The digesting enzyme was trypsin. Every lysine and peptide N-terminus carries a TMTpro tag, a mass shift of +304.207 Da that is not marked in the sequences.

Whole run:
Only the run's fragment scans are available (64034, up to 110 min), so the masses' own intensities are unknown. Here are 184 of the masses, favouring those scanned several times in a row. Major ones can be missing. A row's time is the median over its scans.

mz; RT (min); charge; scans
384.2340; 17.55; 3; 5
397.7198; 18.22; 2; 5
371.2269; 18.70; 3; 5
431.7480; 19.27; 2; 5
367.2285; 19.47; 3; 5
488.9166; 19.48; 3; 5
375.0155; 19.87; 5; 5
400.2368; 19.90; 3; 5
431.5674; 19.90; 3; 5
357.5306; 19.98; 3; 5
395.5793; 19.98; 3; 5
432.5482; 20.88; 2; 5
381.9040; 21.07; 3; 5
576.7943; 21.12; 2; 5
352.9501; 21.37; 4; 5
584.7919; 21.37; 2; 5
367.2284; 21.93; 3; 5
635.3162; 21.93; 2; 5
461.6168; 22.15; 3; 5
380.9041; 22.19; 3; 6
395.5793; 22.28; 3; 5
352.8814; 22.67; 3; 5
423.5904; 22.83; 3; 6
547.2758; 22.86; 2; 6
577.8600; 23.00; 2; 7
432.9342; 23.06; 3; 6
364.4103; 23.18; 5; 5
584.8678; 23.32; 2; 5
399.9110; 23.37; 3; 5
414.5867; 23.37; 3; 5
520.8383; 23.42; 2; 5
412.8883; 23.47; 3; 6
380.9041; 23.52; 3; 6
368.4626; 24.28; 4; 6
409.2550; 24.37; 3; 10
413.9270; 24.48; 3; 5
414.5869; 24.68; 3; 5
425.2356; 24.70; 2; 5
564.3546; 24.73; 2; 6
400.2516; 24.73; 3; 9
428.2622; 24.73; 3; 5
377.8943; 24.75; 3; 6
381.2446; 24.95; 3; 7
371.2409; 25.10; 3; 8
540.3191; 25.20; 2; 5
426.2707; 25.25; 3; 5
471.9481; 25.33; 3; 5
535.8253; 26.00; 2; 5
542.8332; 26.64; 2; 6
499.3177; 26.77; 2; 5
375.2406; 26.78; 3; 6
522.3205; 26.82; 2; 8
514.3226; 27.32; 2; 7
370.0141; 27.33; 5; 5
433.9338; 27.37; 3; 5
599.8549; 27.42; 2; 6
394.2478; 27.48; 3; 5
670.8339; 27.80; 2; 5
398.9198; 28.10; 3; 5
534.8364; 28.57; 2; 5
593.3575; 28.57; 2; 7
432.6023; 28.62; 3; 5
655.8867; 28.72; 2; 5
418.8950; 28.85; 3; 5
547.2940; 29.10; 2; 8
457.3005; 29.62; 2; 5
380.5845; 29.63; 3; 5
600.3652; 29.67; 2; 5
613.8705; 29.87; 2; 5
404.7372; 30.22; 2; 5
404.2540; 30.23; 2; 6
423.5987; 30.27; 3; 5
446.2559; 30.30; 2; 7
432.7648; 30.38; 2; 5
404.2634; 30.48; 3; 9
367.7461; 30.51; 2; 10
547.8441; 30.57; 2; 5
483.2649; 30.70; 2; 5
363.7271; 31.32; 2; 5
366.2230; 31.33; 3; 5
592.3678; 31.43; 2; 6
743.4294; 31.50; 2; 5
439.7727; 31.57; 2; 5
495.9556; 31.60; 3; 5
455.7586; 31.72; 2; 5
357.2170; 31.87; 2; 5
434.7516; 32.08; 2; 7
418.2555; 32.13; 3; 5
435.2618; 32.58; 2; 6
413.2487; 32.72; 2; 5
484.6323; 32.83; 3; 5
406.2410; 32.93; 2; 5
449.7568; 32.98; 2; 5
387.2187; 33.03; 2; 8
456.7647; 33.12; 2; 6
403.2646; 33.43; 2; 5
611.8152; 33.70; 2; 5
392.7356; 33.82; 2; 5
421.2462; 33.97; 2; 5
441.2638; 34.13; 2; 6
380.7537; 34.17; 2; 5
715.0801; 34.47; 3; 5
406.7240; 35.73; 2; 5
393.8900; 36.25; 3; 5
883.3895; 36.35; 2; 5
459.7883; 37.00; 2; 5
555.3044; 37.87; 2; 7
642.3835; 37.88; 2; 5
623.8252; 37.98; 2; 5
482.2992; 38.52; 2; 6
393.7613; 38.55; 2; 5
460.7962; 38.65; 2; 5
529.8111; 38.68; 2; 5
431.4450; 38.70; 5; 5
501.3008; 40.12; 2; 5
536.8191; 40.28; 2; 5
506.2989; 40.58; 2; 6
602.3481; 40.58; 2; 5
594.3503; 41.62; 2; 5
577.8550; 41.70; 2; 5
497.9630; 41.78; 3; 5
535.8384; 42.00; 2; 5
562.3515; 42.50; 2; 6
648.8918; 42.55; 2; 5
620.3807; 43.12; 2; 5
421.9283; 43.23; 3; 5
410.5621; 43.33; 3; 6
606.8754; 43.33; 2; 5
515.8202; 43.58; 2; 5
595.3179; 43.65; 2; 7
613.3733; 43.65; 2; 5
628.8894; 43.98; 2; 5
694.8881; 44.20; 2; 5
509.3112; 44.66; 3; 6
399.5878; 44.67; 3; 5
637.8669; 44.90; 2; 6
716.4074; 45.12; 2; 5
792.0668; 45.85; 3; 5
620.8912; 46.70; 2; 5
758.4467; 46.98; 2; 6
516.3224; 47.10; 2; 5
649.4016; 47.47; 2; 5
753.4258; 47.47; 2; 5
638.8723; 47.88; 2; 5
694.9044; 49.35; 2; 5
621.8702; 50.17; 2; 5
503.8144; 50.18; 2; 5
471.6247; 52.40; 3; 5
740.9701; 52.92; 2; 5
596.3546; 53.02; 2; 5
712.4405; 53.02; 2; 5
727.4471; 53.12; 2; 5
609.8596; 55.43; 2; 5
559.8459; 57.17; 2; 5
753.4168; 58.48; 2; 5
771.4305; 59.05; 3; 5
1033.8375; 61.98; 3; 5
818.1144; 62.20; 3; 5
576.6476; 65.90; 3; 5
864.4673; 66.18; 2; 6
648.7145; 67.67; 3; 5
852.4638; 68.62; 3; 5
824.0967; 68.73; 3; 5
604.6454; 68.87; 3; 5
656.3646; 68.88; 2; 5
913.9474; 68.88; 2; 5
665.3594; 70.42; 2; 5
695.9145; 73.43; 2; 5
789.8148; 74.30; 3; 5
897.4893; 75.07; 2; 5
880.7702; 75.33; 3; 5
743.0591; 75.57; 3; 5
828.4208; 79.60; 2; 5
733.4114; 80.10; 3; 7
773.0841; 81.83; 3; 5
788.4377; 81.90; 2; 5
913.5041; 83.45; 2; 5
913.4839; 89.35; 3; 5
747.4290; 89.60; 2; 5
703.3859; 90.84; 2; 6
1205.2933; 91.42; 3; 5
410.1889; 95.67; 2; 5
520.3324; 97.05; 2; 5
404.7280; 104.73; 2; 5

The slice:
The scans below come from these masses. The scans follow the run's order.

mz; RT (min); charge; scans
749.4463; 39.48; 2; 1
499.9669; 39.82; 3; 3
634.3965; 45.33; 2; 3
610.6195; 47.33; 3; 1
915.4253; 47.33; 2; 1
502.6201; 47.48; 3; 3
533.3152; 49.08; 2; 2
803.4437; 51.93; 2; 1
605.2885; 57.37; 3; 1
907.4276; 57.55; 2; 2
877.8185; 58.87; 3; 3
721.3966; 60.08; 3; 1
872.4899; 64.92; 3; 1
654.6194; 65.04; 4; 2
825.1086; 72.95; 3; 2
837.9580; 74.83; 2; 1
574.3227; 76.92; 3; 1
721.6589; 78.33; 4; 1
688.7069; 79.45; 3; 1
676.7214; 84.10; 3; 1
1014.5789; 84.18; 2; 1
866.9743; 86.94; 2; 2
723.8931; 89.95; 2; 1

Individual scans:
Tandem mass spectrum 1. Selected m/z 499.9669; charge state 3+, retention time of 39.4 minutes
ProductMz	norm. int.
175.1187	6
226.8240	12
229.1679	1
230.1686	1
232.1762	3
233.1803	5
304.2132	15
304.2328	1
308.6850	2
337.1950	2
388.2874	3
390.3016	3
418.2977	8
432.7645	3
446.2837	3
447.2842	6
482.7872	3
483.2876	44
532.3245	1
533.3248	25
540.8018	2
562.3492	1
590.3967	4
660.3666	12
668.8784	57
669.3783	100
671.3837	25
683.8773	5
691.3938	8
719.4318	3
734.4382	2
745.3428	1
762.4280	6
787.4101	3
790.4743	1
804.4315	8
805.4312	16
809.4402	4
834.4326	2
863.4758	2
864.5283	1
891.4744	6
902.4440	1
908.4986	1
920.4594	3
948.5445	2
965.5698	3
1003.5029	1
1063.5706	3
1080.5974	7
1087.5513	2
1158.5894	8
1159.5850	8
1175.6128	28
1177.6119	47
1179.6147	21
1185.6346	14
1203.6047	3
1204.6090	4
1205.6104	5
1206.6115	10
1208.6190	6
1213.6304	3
Peak assignments:
y1	175.1187
y2++	304.2132
y5	864.5283
y5++	432.7645
y6	965.5698
y6++	483.2876
y7	1080.5974
y7++	540.8018
b1	418.2977
b2	533.3248
b4	691.3938
b5	762.4280
b6	891.4744
y2-NH3	590.3967
y3-NH3	719.4318
y4-NH3	790.4743
y6-NH3	948.5445
y7-NH3	1063.5706
a1	390.3016
a5	734.4382
a6	863.4758
Best candidate: IDTGAEKR, firm, 99%

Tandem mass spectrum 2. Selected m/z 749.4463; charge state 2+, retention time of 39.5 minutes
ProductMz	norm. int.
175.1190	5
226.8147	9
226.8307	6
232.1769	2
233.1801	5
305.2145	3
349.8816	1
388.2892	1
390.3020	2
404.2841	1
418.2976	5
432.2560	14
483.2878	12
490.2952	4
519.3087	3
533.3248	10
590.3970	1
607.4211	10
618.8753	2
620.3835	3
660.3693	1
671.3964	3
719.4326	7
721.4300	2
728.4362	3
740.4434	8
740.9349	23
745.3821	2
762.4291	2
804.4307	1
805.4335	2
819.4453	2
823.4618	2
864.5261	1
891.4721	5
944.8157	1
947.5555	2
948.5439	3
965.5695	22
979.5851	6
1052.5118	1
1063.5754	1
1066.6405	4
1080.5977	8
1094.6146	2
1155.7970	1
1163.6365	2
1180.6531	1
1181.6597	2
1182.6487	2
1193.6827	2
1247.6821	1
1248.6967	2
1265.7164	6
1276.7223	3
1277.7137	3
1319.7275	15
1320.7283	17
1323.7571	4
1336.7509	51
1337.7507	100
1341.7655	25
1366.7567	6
The same neutral mass as scan 1, in a different charge state and at about the same time. Recurring here: scan 1's b2, b5, b6, y1, y5, y6, y6++ and y7.
Peak assignments:
y1	175.1190
y2	607.4211
y5	864.5261
y6	965.5695
y6++	483.2878
y7	1080.5977
b1	418.2976
b2	533.3248
b5	762.4291
b6	891.4721
y2-NH3	590.3970
y3-NH3	719.4326
y6-H2O	947.5555
y6-NH3	948.5439
y7-NH3	1063.5754
a1	390.3020
precursor-H2O++	740.4434
precursor-NH3++	740.9349
whole tag	305.2145
Best candidate: IDTGAEKR, firm, 99%

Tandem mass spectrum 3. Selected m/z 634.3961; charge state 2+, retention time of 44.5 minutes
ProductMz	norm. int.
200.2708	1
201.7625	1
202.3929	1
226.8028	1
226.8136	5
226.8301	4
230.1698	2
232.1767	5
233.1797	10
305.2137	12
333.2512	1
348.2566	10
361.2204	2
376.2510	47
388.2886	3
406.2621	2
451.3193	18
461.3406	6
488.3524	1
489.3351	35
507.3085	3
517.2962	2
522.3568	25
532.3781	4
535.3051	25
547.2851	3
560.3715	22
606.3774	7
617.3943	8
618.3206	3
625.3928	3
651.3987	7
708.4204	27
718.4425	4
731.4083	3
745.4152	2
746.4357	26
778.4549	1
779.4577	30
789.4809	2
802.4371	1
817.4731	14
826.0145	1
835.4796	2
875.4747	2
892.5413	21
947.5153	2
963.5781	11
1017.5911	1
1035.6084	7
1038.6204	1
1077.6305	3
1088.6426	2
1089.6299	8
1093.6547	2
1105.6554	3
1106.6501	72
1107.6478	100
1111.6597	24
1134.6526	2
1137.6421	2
Peak assignments:
y1	451.3193
y2	522.3568
y3	651.3987
y4	708.4204
y5	779.4577
y6	892.5413
b1	376.2510
b2	489.3351
b3	560.3715
b4	617.3943
b5	746.4357
b6	817.4731
a1	348.2566
a2	461.3406
a3	532.3781
a5	718.4425
a6	789.4809
precursor-H2O++	625.3928
whole tag	305.2137
Best candidate: AIAGEAK, firm, 99%

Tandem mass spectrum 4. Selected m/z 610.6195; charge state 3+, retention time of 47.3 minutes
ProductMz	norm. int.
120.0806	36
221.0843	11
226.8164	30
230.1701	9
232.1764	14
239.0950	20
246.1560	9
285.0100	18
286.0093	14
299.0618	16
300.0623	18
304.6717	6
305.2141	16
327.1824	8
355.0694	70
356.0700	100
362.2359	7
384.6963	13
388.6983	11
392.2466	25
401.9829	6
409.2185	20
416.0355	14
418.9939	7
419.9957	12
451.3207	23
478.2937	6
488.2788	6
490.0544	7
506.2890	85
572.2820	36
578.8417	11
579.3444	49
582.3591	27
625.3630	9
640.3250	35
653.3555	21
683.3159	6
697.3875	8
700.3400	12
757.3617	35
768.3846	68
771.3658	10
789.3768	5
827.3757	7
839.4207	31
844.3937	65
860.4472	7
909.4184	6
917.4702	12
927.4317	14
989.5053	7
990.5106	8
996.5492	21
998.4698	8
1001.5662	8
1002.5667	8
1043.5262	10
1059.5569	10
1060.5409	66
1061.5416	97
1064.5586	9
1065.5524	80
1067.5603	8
Peak assignments:
y2	246.1560
y3	409.2185
y4	572.2820
y5	700.3400
y6	757.3617
y7	844.3937
b1	392.2466
b2	506.2890
b3	653.3555
b4	768.3846
b5	839.4207
y5-NH3	683.3159
y8-CH4SO	927.4317
y9-CH4SO	998.4698
b2-H2O	488.2788
a2	478.2937
a3	625.3630
F immonium	120.0806
whole tag	305.2141
Best candidate: SNFDAM(ox)SGQYYAR, firm, 99%

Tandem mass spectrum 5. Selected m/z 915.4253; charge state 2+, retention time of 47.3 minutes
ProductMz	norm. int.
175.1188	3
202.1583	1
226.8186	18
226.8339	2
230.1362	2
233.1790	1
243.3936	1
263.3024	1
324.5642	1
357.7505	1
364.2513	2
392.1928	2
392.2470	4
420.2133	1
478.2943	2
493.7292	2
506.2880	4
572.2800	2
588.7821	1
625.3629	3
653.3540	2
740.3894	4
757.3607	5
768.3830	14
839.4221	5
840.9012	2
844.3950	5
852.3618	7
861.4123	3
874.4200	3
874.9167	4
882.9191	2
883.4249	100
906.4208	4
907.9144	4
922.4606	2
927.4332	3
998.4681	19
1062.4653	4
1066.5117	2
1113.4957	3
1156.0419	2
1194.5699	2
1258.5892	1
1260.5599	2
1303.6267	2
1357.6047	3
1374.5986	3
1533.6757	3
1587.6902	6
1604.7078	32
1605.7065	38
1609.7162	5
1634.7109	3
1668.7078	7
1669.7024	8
The same neutral mass as scan 4, at another charge and at about the same time. Shared peaks include scan 4's b1, b2, b3, b4, b5, y4, y6 and y7.
Peak assignments:
y1	175.1188
y4	572.2800
y6	757.3607
y7	844.3950
y9	1062.4653
b1	392.2470
b2	506.2880
b3	653.3540
b4	768.3830
b5	839.4221
y3-NH3	392.1928
y8-CH4SO	927.4332
y9-CH4SO	998.4681
y11-CH4SO	1260.5599
y12-CH4SO	1374.5986
b6-CH4SO	922.4606
b8-CH4SO	1066.5117
b8-NH3	1113.4957
b9-CH4SO	1194.5699
a1	364.2513
a2	478.2943
a3	625.3629
a4	740.3894
precursor-CH4SO++	883.4249
precursor-H2O++	906.4208
Best candidate: SNFDAM(ox)SGQYYAR, firm, 99%

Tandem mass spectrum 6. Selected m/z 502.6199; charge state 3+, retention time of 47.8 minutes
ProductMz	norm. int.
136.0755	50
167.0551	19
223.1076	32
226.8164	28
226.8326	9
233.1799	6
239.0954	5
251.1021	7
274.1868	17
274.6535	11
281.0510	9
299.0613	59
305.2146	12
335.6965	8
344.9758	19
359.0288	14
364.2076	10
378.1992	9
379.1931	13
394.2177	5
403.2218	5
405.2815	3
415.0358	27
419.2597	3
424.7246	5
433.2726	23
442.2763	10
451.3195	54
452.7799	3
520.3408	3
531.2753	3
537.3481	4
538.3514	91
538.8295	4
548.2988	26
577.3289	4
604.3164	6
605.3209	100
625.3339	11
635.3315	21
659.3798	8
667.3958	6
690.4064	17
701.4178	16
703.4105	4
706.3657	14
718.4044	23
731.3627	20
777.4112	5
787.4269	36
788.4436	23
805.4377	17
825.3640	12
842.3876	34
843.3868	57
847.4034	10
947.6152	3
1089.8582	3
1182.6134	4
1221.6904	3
Peak assignments:
y1	451.3195
y2	538.3514
y3	701.4178
y4	788.4436
b1	433.2726
b2	548.2988
b3	605.3209
b4	718.4044
b5	805.4377
y2-H2O	520.3408
b2-NH3	531.2753
b5-H2O	787.4269
a1	405.2815
a3	577.3289
a4	690.4064
int. SY-CO	223.1076
int. SY	251.1021
Y immonium	136.0755
whole tag	305.2146
Best candidate: QN(deam)GISYSK, firm, 99%

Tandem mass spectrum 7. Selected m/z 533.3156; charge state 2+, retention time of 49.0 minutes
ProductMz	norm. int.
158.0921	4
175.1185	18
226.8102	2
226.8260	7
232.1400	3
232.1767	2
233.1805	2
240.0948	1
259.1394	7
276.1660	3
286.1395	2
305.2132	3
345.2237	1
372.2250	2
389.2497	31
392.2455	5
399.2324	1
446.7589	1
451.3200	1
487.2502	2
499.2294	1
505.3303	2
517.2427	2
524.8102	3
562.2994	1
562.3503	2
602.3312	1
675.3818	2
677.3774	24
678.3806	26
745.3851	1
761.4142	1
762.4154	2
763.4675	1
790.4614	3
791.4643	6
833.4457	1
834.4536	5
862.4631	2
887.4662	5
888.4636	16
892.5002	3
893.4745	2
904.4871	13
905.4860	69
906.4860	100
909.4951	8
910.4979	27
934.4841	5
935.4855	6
Peak assignments:
y1	175.1185
y2	276.1660
y3	389.2497
b1	392.2455
b2	505.3303
b3	562.3503
b4	677.3774
b5	790.4614
y1-NH3	158.0921
y2-NH3	259.1394
y3-NH3	372.2250
y4-NH3	487.2502
int. LGD	286.1395
whole tag	305.2132
Best candidate: SLGDITR, firm, 99%

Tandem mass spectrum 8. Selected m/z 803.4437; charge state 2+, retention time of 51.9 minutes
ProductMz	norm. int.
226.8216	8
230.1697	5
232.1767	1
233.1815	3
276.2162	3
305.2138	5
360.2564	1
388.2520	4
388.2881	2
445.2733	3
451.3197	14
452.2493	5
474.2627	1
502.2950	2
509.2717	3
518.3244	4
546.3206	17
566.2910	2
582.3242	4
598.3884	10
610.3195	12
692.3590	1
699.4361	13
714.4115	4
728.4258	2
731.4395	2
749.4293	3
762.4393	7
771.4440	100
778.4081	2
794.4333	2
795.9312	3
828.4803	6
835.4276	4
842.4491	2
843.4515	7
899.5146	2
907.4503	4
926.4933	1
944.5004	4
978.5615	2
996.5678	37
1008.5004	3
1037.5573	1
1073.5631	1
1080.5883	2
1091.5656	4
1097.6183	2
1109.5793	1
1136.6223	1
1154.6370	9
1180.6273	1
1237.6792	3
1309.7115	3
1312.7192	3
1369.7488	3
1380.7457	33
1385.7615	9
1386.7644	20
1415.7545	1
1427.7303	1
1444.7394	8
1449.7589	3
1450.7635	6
Peak assignments:
y1	451.3197
y2	598.3884
y3	699.4361
y4	828.4803
y5	899.5146
y6	996.5678
y7	1097.6183
y8	1154.6370
b1	452.2493
b2	509.2717
b3	610.3195
b5	778.4081
b6	907.4503
b7	1008.5004
y6-H2O	978.5615
y7-NH3	1080.5883
y8-H2O	1136.6223
b2-CH4SO	445.2733
b3-CH4SO	546.3206
b5-CH4SO	714.4115
b6-CH4SO	843.4515
b7-CH4SO	944.5004
b8-CH4SO	1091.5656
a3	582.3242
precursor-CH4SO++	771.4440
precursor-H2O++	794.4333
whole tag	305.2138
Best candidate: M(ox)GTPAETFK, firm, 99%

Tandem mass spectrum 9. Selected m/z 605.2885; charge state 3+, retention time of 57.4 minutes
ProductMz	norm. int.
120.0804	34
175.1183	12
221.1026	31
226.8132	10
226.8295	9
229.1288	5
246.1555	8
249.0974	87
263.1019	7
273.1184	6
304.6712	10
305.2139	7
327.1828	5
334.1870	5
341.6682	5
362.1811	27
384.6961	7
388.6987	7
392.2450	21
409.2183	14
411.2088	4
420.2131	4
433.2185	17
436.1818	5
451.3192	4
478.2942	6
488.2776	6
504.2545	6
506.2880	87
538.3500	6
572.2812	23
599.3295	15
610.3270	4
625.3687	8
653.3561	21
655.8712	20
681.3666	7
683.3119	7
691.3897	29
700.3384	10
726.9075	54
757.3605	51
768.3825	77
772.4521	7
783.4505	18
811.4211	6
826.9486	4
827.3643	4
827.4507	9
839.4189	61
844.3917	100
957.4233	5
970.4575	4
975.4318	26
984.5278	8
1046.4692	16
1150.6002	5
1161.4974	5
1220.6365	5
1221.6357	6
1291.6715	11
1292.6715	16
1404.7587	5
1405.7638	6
Compared with scan 5, this peptide measures about 15.99 Da lighter. Shared peaks include scan 5's b2, b3, b4, b5, y1, y4, y6 and y7. Moved by the same mass: that scan's y9 to 1046.4692.
Peak assignments:
y1	175.1183
y2	246.1555
y3	409.2183
y4	572.2812
y5	700.3384
y6	757.3605
y7	844.3917
y8	975.4318
y9	1046.4692
y10	1161.4974
b1	392.2450
b2	506.2880
b3	653.3561
b4	768.3825
b5	839.4189
b6	970.4575
y2-NH3	229.1288
y5-NH3	683.3119
y7-NH3	827.3643
y8-H2O	957.4233
b2-H2O	488.2776
a2	478.2942
a5	811.4211
int. FD	263.1019
int. SGQ	273.1184
int. SGQY	436.1818
F immonium	120.0804
whole tag	305.2139
Best candidate: SNFDAMSGQYYAR, firm, 99%

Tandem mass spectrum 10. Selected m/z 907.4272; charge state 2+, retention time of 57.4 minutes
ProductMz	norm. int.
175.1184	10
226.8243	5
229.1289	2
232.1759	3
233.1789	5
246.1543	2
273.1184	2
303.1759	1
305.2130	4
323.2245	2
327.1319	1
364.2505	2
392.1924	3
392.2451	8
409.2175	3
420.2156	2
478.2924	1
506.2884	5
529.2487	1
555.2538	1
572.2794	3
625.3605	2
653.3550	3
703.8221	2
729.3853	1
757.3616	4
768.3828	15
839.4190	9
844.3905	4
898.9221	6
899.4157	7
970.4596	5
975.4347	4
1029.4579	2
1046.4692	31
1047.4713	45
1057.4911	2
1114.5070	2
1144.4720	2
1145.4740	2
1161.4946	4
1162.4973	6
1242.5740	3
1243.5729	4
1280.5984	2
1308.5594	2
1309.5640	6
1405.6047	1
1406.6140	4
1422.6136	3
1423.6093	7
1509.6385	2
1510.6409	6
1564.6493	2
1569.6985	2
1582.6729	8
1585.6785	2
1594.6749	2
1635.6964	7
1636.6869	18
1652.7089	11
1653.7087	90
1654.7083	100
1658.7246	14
Same neutral mass as scan 9, in a different charge state and at about the same time. Shared peaks include scan 9's y2, y3, y4, y6, y7, y8, y9 and y10.
Peak assignments:
y1	175.1184
y2	246.1543
y3	409.2175
y4	572.2794
y6	757.3616
y7	844.3905
y8	975.4347
y9	1046.4692
y10	1161.4946
y11	1308.5594
y12	1422.6136
b1	392.2451
b2	506.2884
b3	653.3550
b4	768.3828
b5	839.4190
b6	970.4596
b7	1057.4911
b8	1114.5070
b9	1242.5740
y2-NH3	229.1289
y3-NH3	392.1924
y4-NH3	555.2538
y10-NH3	1144.4720
a1	364.2505
a2	478.2924
a3	625.3605
int. SGQ	273.1184
whole tag	305.2130
y10-NH3 iso1	1145.4740
b9 iso1	1243.5729
Best candidate: SNFDAMSGQYYAR, firm, 99%

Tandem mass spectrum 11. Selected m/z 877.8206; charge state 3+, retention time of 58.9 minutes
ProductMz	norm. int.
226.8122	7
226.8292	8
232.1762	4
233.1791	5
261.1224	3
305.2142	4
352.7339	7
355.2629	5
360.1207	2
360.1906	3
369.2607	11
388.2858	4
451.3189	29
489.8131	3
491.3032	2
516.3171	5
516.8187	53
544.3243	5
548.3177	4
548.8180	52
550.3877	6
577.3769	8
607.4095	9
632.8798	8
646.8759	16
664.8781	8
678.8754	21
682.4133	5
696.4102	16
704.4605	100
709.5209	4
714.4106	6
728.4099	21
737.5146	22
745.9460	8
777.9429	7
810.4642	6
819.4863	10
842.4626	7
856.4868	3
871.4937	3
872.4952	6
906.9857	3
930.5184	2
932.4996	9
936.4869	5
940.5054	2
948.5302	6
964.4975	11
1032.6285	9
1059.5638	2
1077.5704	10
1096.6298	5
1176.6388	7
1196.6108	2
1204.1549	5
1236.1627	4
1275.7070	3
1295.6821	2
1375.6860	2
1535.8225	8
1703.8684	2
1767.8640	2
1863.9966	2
Peak assignments:
y1	451.3189
y2	550.3877
y3	607.4095
y4	704.4605
y4++	352.7339
y5	819.4863
y6	948.5302
y7	1077.5704
y8	1176.6388
y9	1275.7070
y11	1535.8225
b1	737.5146
b1++	369.2607
b3++	491.3032
b4	1096.6298
b4++	548.8180
b6++	678.8754
b7++	728.4099
b8++	777.9429
b9++	842.4626
b10++	906.9857
b11++	964.4975
y6-H2O	930.5184
y7-H2O	1059.5638
b4-CH4SO	1032.6285
b11-CH4SO	1863.9966
a1	709.5209
precursor-CH4SO+++	856.4868
int. PY	261.1224
int. PM(ox)D	360.1207
int. PYV	360.1906
whole tag	305.2142
Best candidate: KPM(ox)DPYVVEEDPGVK, firm, 99%

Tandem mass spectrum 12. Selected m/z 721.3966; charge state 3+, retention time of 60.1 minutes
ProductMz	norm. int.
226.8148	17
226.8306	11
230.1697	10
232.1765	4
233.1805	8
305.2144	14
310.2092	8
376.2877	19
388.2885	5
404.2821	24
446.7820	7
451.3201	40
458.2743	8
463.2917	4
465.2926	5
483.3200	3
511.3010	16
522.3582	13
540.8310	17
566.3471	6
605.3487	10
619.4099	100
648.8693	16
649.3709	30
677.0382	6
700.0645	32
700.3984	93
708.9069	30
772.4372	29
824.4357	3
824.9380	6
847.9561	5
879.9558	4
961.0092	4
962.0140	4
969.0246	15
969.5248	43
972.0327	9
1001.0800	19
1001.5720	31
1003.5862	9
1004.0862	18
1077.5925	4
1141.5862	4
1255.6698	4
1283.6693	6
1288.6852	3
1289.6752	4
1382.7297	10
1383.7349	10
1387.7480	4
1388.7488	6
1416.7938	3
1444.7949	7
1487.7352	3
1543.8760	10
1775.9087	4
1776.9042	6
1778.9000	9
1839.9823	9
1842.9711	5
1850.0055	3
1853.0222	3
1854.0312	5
Peak assignments:
y1	451.3201
y2	566.3471
y5++	446.7820
y6++	511.3010
y12++	879.9558
b1	404.2821
b7	1141.5862
y6-H2O	1003.5862
y12-CH4SO++	847.9561
b7-CH4SO	1077.5925
a1	376.2877
precursor-CH4SO+++	700.0645
whole tag	305.2144
Best candidate: VM(ox)LQAYDEGRLDK, good, 90%

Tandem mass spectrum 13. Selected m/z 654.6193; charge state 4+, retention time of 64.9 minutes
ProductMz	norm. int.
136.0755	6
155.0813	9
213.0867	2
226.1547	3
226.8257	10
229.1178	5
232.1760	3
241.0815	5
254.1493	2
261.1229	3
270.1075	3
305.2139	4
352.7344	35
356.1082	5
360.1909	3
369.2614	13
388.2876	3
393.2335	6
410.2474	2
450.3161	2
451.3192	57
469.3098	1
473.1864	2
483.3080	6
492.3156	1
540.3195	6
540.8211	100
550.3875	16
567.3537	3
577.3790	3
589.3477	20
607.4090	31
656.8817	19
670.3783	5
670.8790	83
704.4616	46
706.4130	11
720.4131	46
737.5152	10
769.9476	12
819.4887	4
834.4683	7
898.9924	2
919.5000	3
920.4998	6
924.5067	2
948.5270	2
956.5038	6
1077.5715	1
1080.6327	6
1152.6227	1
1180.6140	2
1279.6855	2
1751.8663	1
Compared with scan 11, the neutral mass is about 15.99 Da lighter. Recurring here: scan 11's y1, y2, y3, y4, y4++, y5, y6 and y7. Shifted by that mass, divided by the ion's charge: scan 11's b3++ to 483.3080, b4 to 1080.6327, b4++ to 540.8211, b6++ to 670.8790, b7++ to 720.4131.
Peak assignments:
y1	451.3192
y2	550.3875
y3	607.4090
y4	704.4616
y4++	352.7344
y5	819.4887
y5++	410.2474
y6	948.5270
y7	1077.5715
b1	737.5152
b1++	369.2614
b3++	483.3080
b4	1080.6327
b4++	540.8211
b5++	589.3477
b6++	670.8790
b7++	720.4131
b8++	769.9476
b9++	834.4683
b10++	898.9924
b11++	956.5038
int. PG	155.0813
int. DP	213.0867
int. VE	229.1178
int. PGV	254.1493
int. PY	261.1229
int. DPG	270.1075
int. PYV	360.1909
int. VEED	473.1864
Y immonium	136.0755
whole tag	305.2139
Best candidate: KPMDPYVVEEDPGVK, firm, 99%

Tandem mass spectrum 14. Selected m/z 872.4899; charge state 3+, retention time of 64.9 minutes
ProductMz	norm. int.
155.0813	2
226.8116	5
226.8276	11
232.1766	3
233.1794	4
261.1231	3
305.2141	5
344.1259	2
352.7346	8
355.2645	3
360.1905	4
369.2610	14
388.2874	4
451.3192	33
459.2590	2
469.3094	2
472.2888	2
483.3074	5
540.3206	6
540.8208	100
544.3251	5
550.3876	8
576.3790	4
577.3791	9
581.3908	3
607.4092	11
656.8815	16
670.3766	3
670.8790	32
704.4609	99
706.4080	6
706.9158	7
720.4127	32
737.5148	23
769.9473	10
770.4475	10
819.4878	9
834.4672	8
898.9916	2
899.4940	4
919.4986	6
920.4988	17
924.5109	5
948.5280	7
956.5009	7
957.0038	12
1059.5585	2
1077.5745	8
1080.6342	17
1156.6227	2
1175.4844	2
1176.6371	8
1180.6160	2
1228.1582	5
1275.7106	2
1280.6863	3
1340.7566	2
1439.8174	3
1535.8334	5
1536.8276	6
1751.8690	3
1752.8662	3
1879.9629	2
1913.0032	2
The same neutral mass as scan 13, at another charge and at about the same time. The peaks in common include scan 13's y1, y2, y3, y4, y4++, y5, y6 and y7.
Peak assignments:
y1	451.3192
y2	550.3876
y3	607.4092
y4	704.4609
y4++	352.7346
y5	819.4878
y6	948.5280
y7	1077.5745
y8	1176.6371
y9	1275.7106
y11	1535.8334
b1	737.5148
b1++	369.2610
b3++	483.3074
b4	1080.6342
b4++	540.8208
b6	1340.7566
b6++	670.8790
b7	1439.8174
b7++	720.4127
b8++	769.9473
b9++	834.4672
b10++	898.9916
b11++	956.5009
y7-H2O	1059.5585
int. PG	155.0813
int. PY	261.1231
int. PMD	344.1259
int. PYV	360.1905
int. PYVV	459.2590
whole tag	305.2141
b8++ iso1	770.4475
b10++ iso1	899.4940
b11++ iso1	957.0038
y11 iso1	1536.8276
Best candidate: KPMDPYVVEEDPGVK, firm, 99%

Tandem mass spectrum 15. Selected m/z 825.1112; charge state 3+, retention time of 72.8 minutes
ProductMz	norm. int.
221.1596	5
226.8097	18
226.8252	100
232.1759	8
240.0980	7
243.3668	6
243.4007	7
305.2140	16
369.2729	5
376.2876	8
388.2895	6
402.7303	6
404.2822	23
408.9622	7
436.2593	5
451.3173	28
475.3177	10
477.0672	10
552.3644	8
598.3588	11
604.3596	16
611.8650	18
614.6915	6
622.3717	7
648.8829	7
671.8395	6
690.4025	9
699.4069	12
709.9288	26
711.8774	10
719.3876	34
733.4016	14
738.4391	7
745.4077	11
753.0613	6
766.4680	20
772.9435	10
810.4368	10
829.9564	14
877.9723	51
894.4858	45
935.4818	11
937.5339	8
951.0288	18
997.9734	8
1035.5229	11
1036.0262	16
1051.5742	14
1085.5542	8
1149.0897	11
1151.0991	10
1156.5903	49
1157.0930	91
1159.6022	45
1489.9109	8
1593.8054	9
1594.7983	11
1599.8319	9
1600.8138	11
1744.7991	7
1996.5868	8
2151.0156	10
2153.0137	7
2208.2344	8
Peak assignments:
y1	451.3173
y2	552.3644
y3	738.4391
y6	1051.5742
y12++	877.9723
y13++	935.4818
y15++	1035.5229
b1	404.2822
b2	475.3177
b3	604.3596
b4	719.3876
b10++	711.8774
a1	376.2876
whole tag	305.2140
y15++ iso1	1036.0262
Best candidate: VAEN(deam)GTIRFEPESWTK, firm, 99%

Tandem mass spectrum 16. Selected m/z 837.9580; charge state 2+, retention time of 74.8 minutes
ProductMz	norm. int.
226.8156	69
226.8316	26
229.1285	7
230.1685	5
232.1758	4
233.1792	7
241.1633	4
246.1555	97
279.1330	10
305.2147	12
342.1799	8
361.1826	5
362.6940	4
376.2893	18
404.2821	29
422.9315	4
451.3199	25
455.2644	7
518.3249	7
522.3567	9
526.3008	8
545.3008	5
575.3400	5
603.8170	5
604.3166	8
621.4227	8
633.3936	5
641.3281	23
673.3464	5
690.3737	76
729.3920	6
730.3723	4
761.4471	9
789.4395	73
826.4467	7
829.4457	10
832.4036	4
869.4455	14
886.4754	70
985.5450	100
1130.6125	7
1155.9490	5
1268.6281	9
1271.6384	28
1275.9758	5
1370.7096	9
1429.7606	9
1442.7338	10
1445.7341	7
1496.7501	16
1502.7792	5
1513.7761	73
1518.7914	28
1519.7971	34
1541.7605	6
Peak assignments:
y2	246.1555
y3	361.1826
y5	545.3008
y8	886.4754
y9	985.5450
y12	1271.6384
b1	404.2821
b2	518.3249
b3	575.3400
b4	690.3737
b5	789.4395
b8	1130.6125
b11	1429.7606
y2-NH3	229.1285
y8-NH3	869.4455
b4-NH3	673.3464
a1	376.2893
a5	761.4471
precursor-NH3++	829.4457
int. PPF	342.1799
int. PPFL	455.2644
int. PPFLA	526.3008
int. PPFLAD	641.3281
whole tag	305.2147
Best candidate: VNGDVPPFLADAR, firm, 99%

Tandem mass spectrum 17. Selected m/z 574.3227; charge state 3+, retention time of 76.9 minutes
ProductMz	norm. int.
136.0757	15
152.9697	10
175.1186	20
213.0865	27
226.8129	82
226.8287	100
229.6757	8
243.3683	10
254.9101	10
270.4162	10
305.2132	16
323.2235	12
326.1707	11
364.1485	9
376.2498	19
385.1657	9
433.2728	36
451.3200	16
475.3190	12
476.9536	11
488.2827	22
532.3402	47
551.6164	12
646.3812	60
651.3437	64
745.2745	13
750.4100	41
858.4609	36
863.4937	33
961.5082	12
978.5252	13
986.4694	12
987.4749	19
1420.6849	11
Peak assignments:
y1	175.1186
y4	488.2827
y5	651.3437
y5++	326.1707
y6	750.4100
y7	863.4937
y8	978.5252
b1	376.2498
b2	433.2728
b3	532.3402
b4	646.3812
b6	858.4609
int. PD	213.0865
int. YQ(deam)A	364.1485
Y immonium	136.0757
whole tag	305.2132
Best candidate: AGVNPDLVYQ(deam)AIR, good, 95%

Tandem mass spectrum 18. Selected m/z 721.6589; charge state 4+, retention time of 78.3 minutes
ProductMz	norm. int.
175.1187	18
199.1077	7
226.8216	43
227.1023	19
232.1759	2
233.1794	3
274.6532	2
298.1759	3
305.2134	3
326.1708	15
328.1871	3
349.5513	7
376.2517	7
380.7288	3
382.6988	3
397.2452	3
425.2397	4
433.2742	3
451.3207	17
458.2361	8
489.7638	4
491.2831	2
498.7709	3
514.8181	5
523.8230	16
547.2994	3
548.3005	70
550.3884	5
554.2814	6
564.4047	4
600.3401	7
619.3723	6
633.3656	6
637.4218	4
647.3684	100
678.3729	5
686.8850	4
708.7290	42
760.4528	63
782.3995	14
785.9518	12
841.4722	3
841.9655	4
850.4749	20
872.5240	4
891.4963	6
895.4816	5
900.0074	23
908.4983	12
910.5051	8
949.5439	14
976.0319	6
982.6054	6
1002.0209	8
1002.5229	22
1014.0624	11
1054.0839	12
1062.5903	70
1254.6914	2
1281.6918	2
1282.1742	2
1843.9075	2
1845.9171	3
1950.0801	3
Peak assignments:
y1	175.1187
y4	458.2361
y6++	523.8230
y6+++	349.5513
y9++	686.8850
y10+++	491.2831
y11++	785.9518
y12++	850.4749
y13++	900.0074
y13+++	600.3401
y14++	949.5439
y14+++	633.3656
y15++	1014.0624
y16++	1062.5903
y16+++	708.7290
y20++	1254.6914
b1	376.2517
b2	433.2742
b3	548.3005
b4	647.3684
b5	760.4528
y6-H2O++	514.8181
y9-NH3++	678.3729
y12-H2O++	841.4722
y12-NH3++	841.9655
y13-NH3++	891.4963
y16-NH3++	1054.0839
a4	619.3723
int. PE-CO	199.1077
int. PE	227.1023
int. PEV	326.1708
int. DVI	328.1871
int. DVIP	425.2397
int. PEVVE	554.2814
whole tag	305.2134
Best candidate: AGDVIPEVVEVVNPDKRPADR, firm, 99%

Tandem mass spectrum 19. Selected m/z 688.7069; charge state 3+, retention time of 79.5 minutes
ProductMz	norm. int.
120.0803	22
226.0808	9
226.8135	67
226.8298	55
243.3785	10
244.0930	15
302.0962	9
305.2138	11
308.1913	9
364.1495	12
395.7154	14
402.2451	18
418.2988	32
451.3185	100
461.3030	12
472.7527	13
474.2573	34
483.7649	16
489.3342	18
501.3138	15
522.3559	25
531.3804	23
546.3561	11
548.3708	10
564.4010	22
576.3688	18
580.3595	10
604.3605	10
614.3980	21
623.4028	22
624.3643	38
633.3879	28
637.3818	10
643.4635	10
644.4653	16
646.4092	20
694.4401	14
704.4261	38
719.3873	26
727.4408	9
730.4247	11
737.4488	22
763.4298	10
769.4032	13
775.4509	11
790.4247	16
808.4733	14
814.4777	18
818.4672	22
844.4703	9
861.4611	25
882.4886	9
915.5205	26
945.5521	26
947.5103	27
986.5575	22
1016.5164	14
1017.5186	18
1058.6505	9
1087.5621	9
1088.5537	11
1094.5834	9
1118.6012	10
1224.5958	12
Peak assignments:
y3	402.2451
y4	501.3138
y5	614.3980
y7	814.4777
y8	915.5205
y9	986.5575
b1	418.2988
b2	489.3342
b3	576.3688
b4	633.3879
b5	704.4261
b6	818.4672
b7	947.5103
a3	548.3708
whole tag	305.2138
Best candidate: LASGANEMATAELVLNR, firm, 99%
Likely also present: EGIDAATFDFATAK, charge 3, m/z 689.04; its peaks: y1 451.3185, y2 522.3559, b3 604.3605, y3 623.4028, y4 694.4401, b4 719.3873, b5 790.4247, b6 861.4611

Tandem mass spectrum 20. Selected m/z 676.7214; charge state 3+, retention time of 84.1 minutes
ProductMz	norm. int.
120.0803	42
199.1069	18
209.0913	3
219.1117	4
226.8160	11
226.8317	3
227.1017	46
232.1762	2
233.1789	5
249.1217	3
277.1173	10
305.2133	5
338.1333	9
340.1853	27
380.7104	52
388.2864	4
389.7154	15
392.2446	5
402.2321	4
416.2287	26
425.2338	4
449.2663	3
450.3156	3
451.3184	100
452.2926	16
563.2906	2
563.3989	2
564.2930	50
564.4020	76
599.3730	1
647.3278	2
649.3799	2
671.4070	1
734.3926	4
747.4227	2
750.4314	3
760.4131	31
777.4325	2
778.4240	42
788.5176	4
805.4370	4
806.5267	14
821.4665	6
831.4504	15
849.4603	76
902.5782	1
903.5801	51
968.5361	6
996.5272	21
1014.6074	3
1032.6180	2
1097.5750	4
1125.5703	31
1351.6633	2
Peak assignments:
y1	451.3184
y2	564.4020
y4	806.5267
y5	903.5801
y5++	452.2926
y6	1032.6180
b1	392.2446
b2	449.2663
b3	564.2930
b5	778.4240
b6	849.4603
b7	996.5272
b8	1125.5703
b10	1351.6633
y4-H2O	788.5176
y6-H2O	1014.6074
b5-H2O	760.4131
b6-H2O	831.4504
a5	750.4314
a6	821.4665
a7	968.5361
a8	1097.5750
int. EP-CO	199.1069
int. EP-H2O	209.0913
int. AF	219.1117
int. EP	227.1017
int. FE-CO	249.1217
int. FE	277.1173
int. PEL	340.1853
F immonium	120.0803
whole tag	305.2133
Best candidate: SGDLTAFEPELLK, firm, 99%

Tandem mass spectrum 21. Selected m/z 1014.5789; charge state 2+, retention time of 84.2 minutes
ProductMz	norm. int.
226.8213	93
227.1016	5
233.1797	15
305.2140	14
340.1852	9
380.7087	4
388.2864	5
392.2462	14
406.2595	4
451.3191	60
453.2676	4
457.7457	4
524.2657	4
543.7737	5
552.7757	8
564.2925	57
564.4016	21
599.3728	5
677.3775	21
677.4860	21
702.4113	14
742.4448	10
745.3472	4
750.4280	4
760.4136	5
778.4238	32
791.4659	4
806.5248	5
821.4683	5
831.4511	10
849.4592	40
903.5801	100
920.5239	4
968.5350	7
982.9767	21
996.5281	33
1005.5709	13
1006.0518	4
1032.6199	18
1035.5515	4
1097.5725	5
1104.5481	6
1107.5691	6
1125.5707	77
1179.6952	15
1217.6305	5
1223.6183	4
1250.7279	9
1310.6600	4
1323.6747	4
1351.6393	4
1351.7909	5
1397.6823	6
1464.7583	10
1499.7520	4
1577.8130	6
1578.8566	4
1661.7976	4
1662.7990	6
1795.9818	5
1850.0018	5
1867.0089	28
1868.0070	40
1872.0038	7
Same neutral mass as scan 20, in a different charge state and at about the same time. The peaks in common include that scan's b6, b7, b8, y1, y2, y4, y5 and y6.
Peak assignments:
y1	451.3191
y2	564.4016
y3	677.4860
y4	806.5248
y5	903.5801
y6	1032.6199
y7	1179.6952
y8	1250.7279
b1	392.2462
b3	564.2925
b4	677.3775
b5	778.4238
b6	849.4592
b7	996.5281
b8	1125.5707
b11	1464.7583
b5-H2O	760.4136
b6-H2O	831.4511
b8-H2O	1107.5691
a5	750.4280
a6	821.4683
a7	968.5350
a8	1097.5725
precursor-H2O++	1005.5709
precursor-NH3++	1006.0518
int. EP	227.1016
int. PEL	340.1852
int. PELL	453.2676
whole tag	305.2140
Best candidate: SGDLTAFEPELLK, firm, 99%

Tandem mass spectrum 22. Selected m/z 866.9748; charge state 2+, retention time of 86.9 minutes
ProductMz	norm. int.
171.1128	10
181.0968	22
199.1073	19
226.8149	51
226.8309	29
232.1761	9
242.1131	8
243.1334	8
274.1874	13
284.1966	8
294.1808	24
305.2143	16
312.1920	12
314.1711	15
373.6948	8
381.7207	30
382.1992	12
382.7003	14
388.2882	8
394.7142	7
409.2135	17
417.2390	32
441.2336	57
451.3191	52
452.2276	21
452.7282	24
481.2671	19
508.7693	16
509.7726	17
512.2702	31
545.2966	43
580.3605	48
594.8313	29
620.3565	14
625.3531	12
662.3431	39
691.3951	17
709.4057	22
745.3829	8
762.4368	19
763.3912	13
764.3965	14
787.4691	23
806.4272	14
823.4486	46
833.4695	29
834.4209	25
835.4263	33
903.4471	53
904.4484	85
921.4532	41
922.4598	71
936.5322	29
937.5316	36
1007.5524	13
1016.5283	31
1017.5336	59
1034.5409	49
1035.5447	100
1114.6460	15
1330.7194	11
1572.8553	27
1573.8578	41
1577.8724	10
Peak assignments: -
Best candidate: unassigned
A peptide near this m/z would explain some peaks: NAGDTASIPTIEAILNEEK, charge 3, m/z 865.48; its peaks: y1 451.3191, y2 580.3605, b4 662.3431, y3 709.4057, b5 763.3912, y4 823.4486, b7 921.4532, y5 936.5322, b8 1034.5409

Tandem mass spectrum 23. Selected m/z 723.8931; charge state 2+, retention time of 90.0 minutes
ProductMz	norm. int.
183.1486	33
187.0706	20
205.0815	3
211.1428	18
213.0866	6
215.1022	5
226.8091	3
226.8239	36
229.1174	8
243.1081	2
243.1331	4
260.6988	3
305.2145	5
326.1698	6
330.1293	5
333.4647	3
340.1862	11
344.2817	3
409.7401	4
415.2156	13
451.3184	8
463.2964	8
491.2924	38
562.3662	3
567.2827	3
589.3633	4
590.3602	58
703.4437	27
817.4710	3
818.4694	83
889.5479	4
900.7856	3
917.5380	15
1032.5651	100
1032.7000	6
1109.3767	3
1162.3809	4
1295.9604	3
Peak assignments:
y2	205.0815
y4	415.2156
b1	491.2924
b2	590.3602
b3	703.4437
b4	818.4694
b5	917.5380
b6	1032.5651
y2-H2O	187.0706
a1	463.2964
a2	562.3662
a5	889.5479
int. PI-CO	183.1486
int. PI	211.1428
int. DP	213.0866
int. DV	215.1022
int. LD	229.1174
int. IE	243.1331
int. DPI	326.1698
int. DVD	330.1293
int. PIE	340.1862
whole tag	305.2145
Best candidate: WVLDVDPIEG, firm, 99%

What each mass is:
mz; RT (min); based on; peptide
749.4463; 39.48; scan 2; IDTGAEKR
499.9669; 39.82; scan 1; IDTGAEKR
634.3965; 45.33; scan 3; AIAGEAK
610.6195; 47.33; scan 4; SNFDAM(ox)SGQYYAR
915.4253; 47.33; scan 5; SNFDAM(ox)SGQYYAR
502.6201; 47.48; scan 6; QN(deam)GISYSK
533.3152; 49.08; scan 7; SLGDITR
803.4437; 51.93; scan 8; M(ox)GTPAETFK
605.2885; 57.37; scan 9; SNFDAMSGQYYAR
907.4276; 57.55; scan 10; SNFDAMSGQYYAR
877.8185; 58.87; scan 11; KPM(ox)DPYVVEEDPGVK
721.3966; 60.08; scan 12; VM(ox)LQAYDEGRLDK
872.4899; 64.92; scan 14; KPMDPYVVEEDPGVK
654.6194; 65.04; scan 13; KPMDPYVVEEDPGVK
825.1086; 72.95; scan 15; VAEN(deam)GTIRFEPESWTK
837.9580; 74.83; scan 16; VNGDVPPFLADAR
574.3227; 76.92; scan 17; AGVNPDLVYQ(deam)AIR
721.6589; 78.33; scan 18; AGDVIPEVVEVVNPDKRPADR
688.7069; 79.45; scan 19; LASGANEMATAELVLNR
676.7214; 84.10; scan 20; SGDLTAFEPELLK
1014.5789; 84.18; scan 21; SGDLTAFEPELLK
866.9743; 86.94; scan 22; no label
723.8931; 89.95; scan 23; WVLDVDPIEG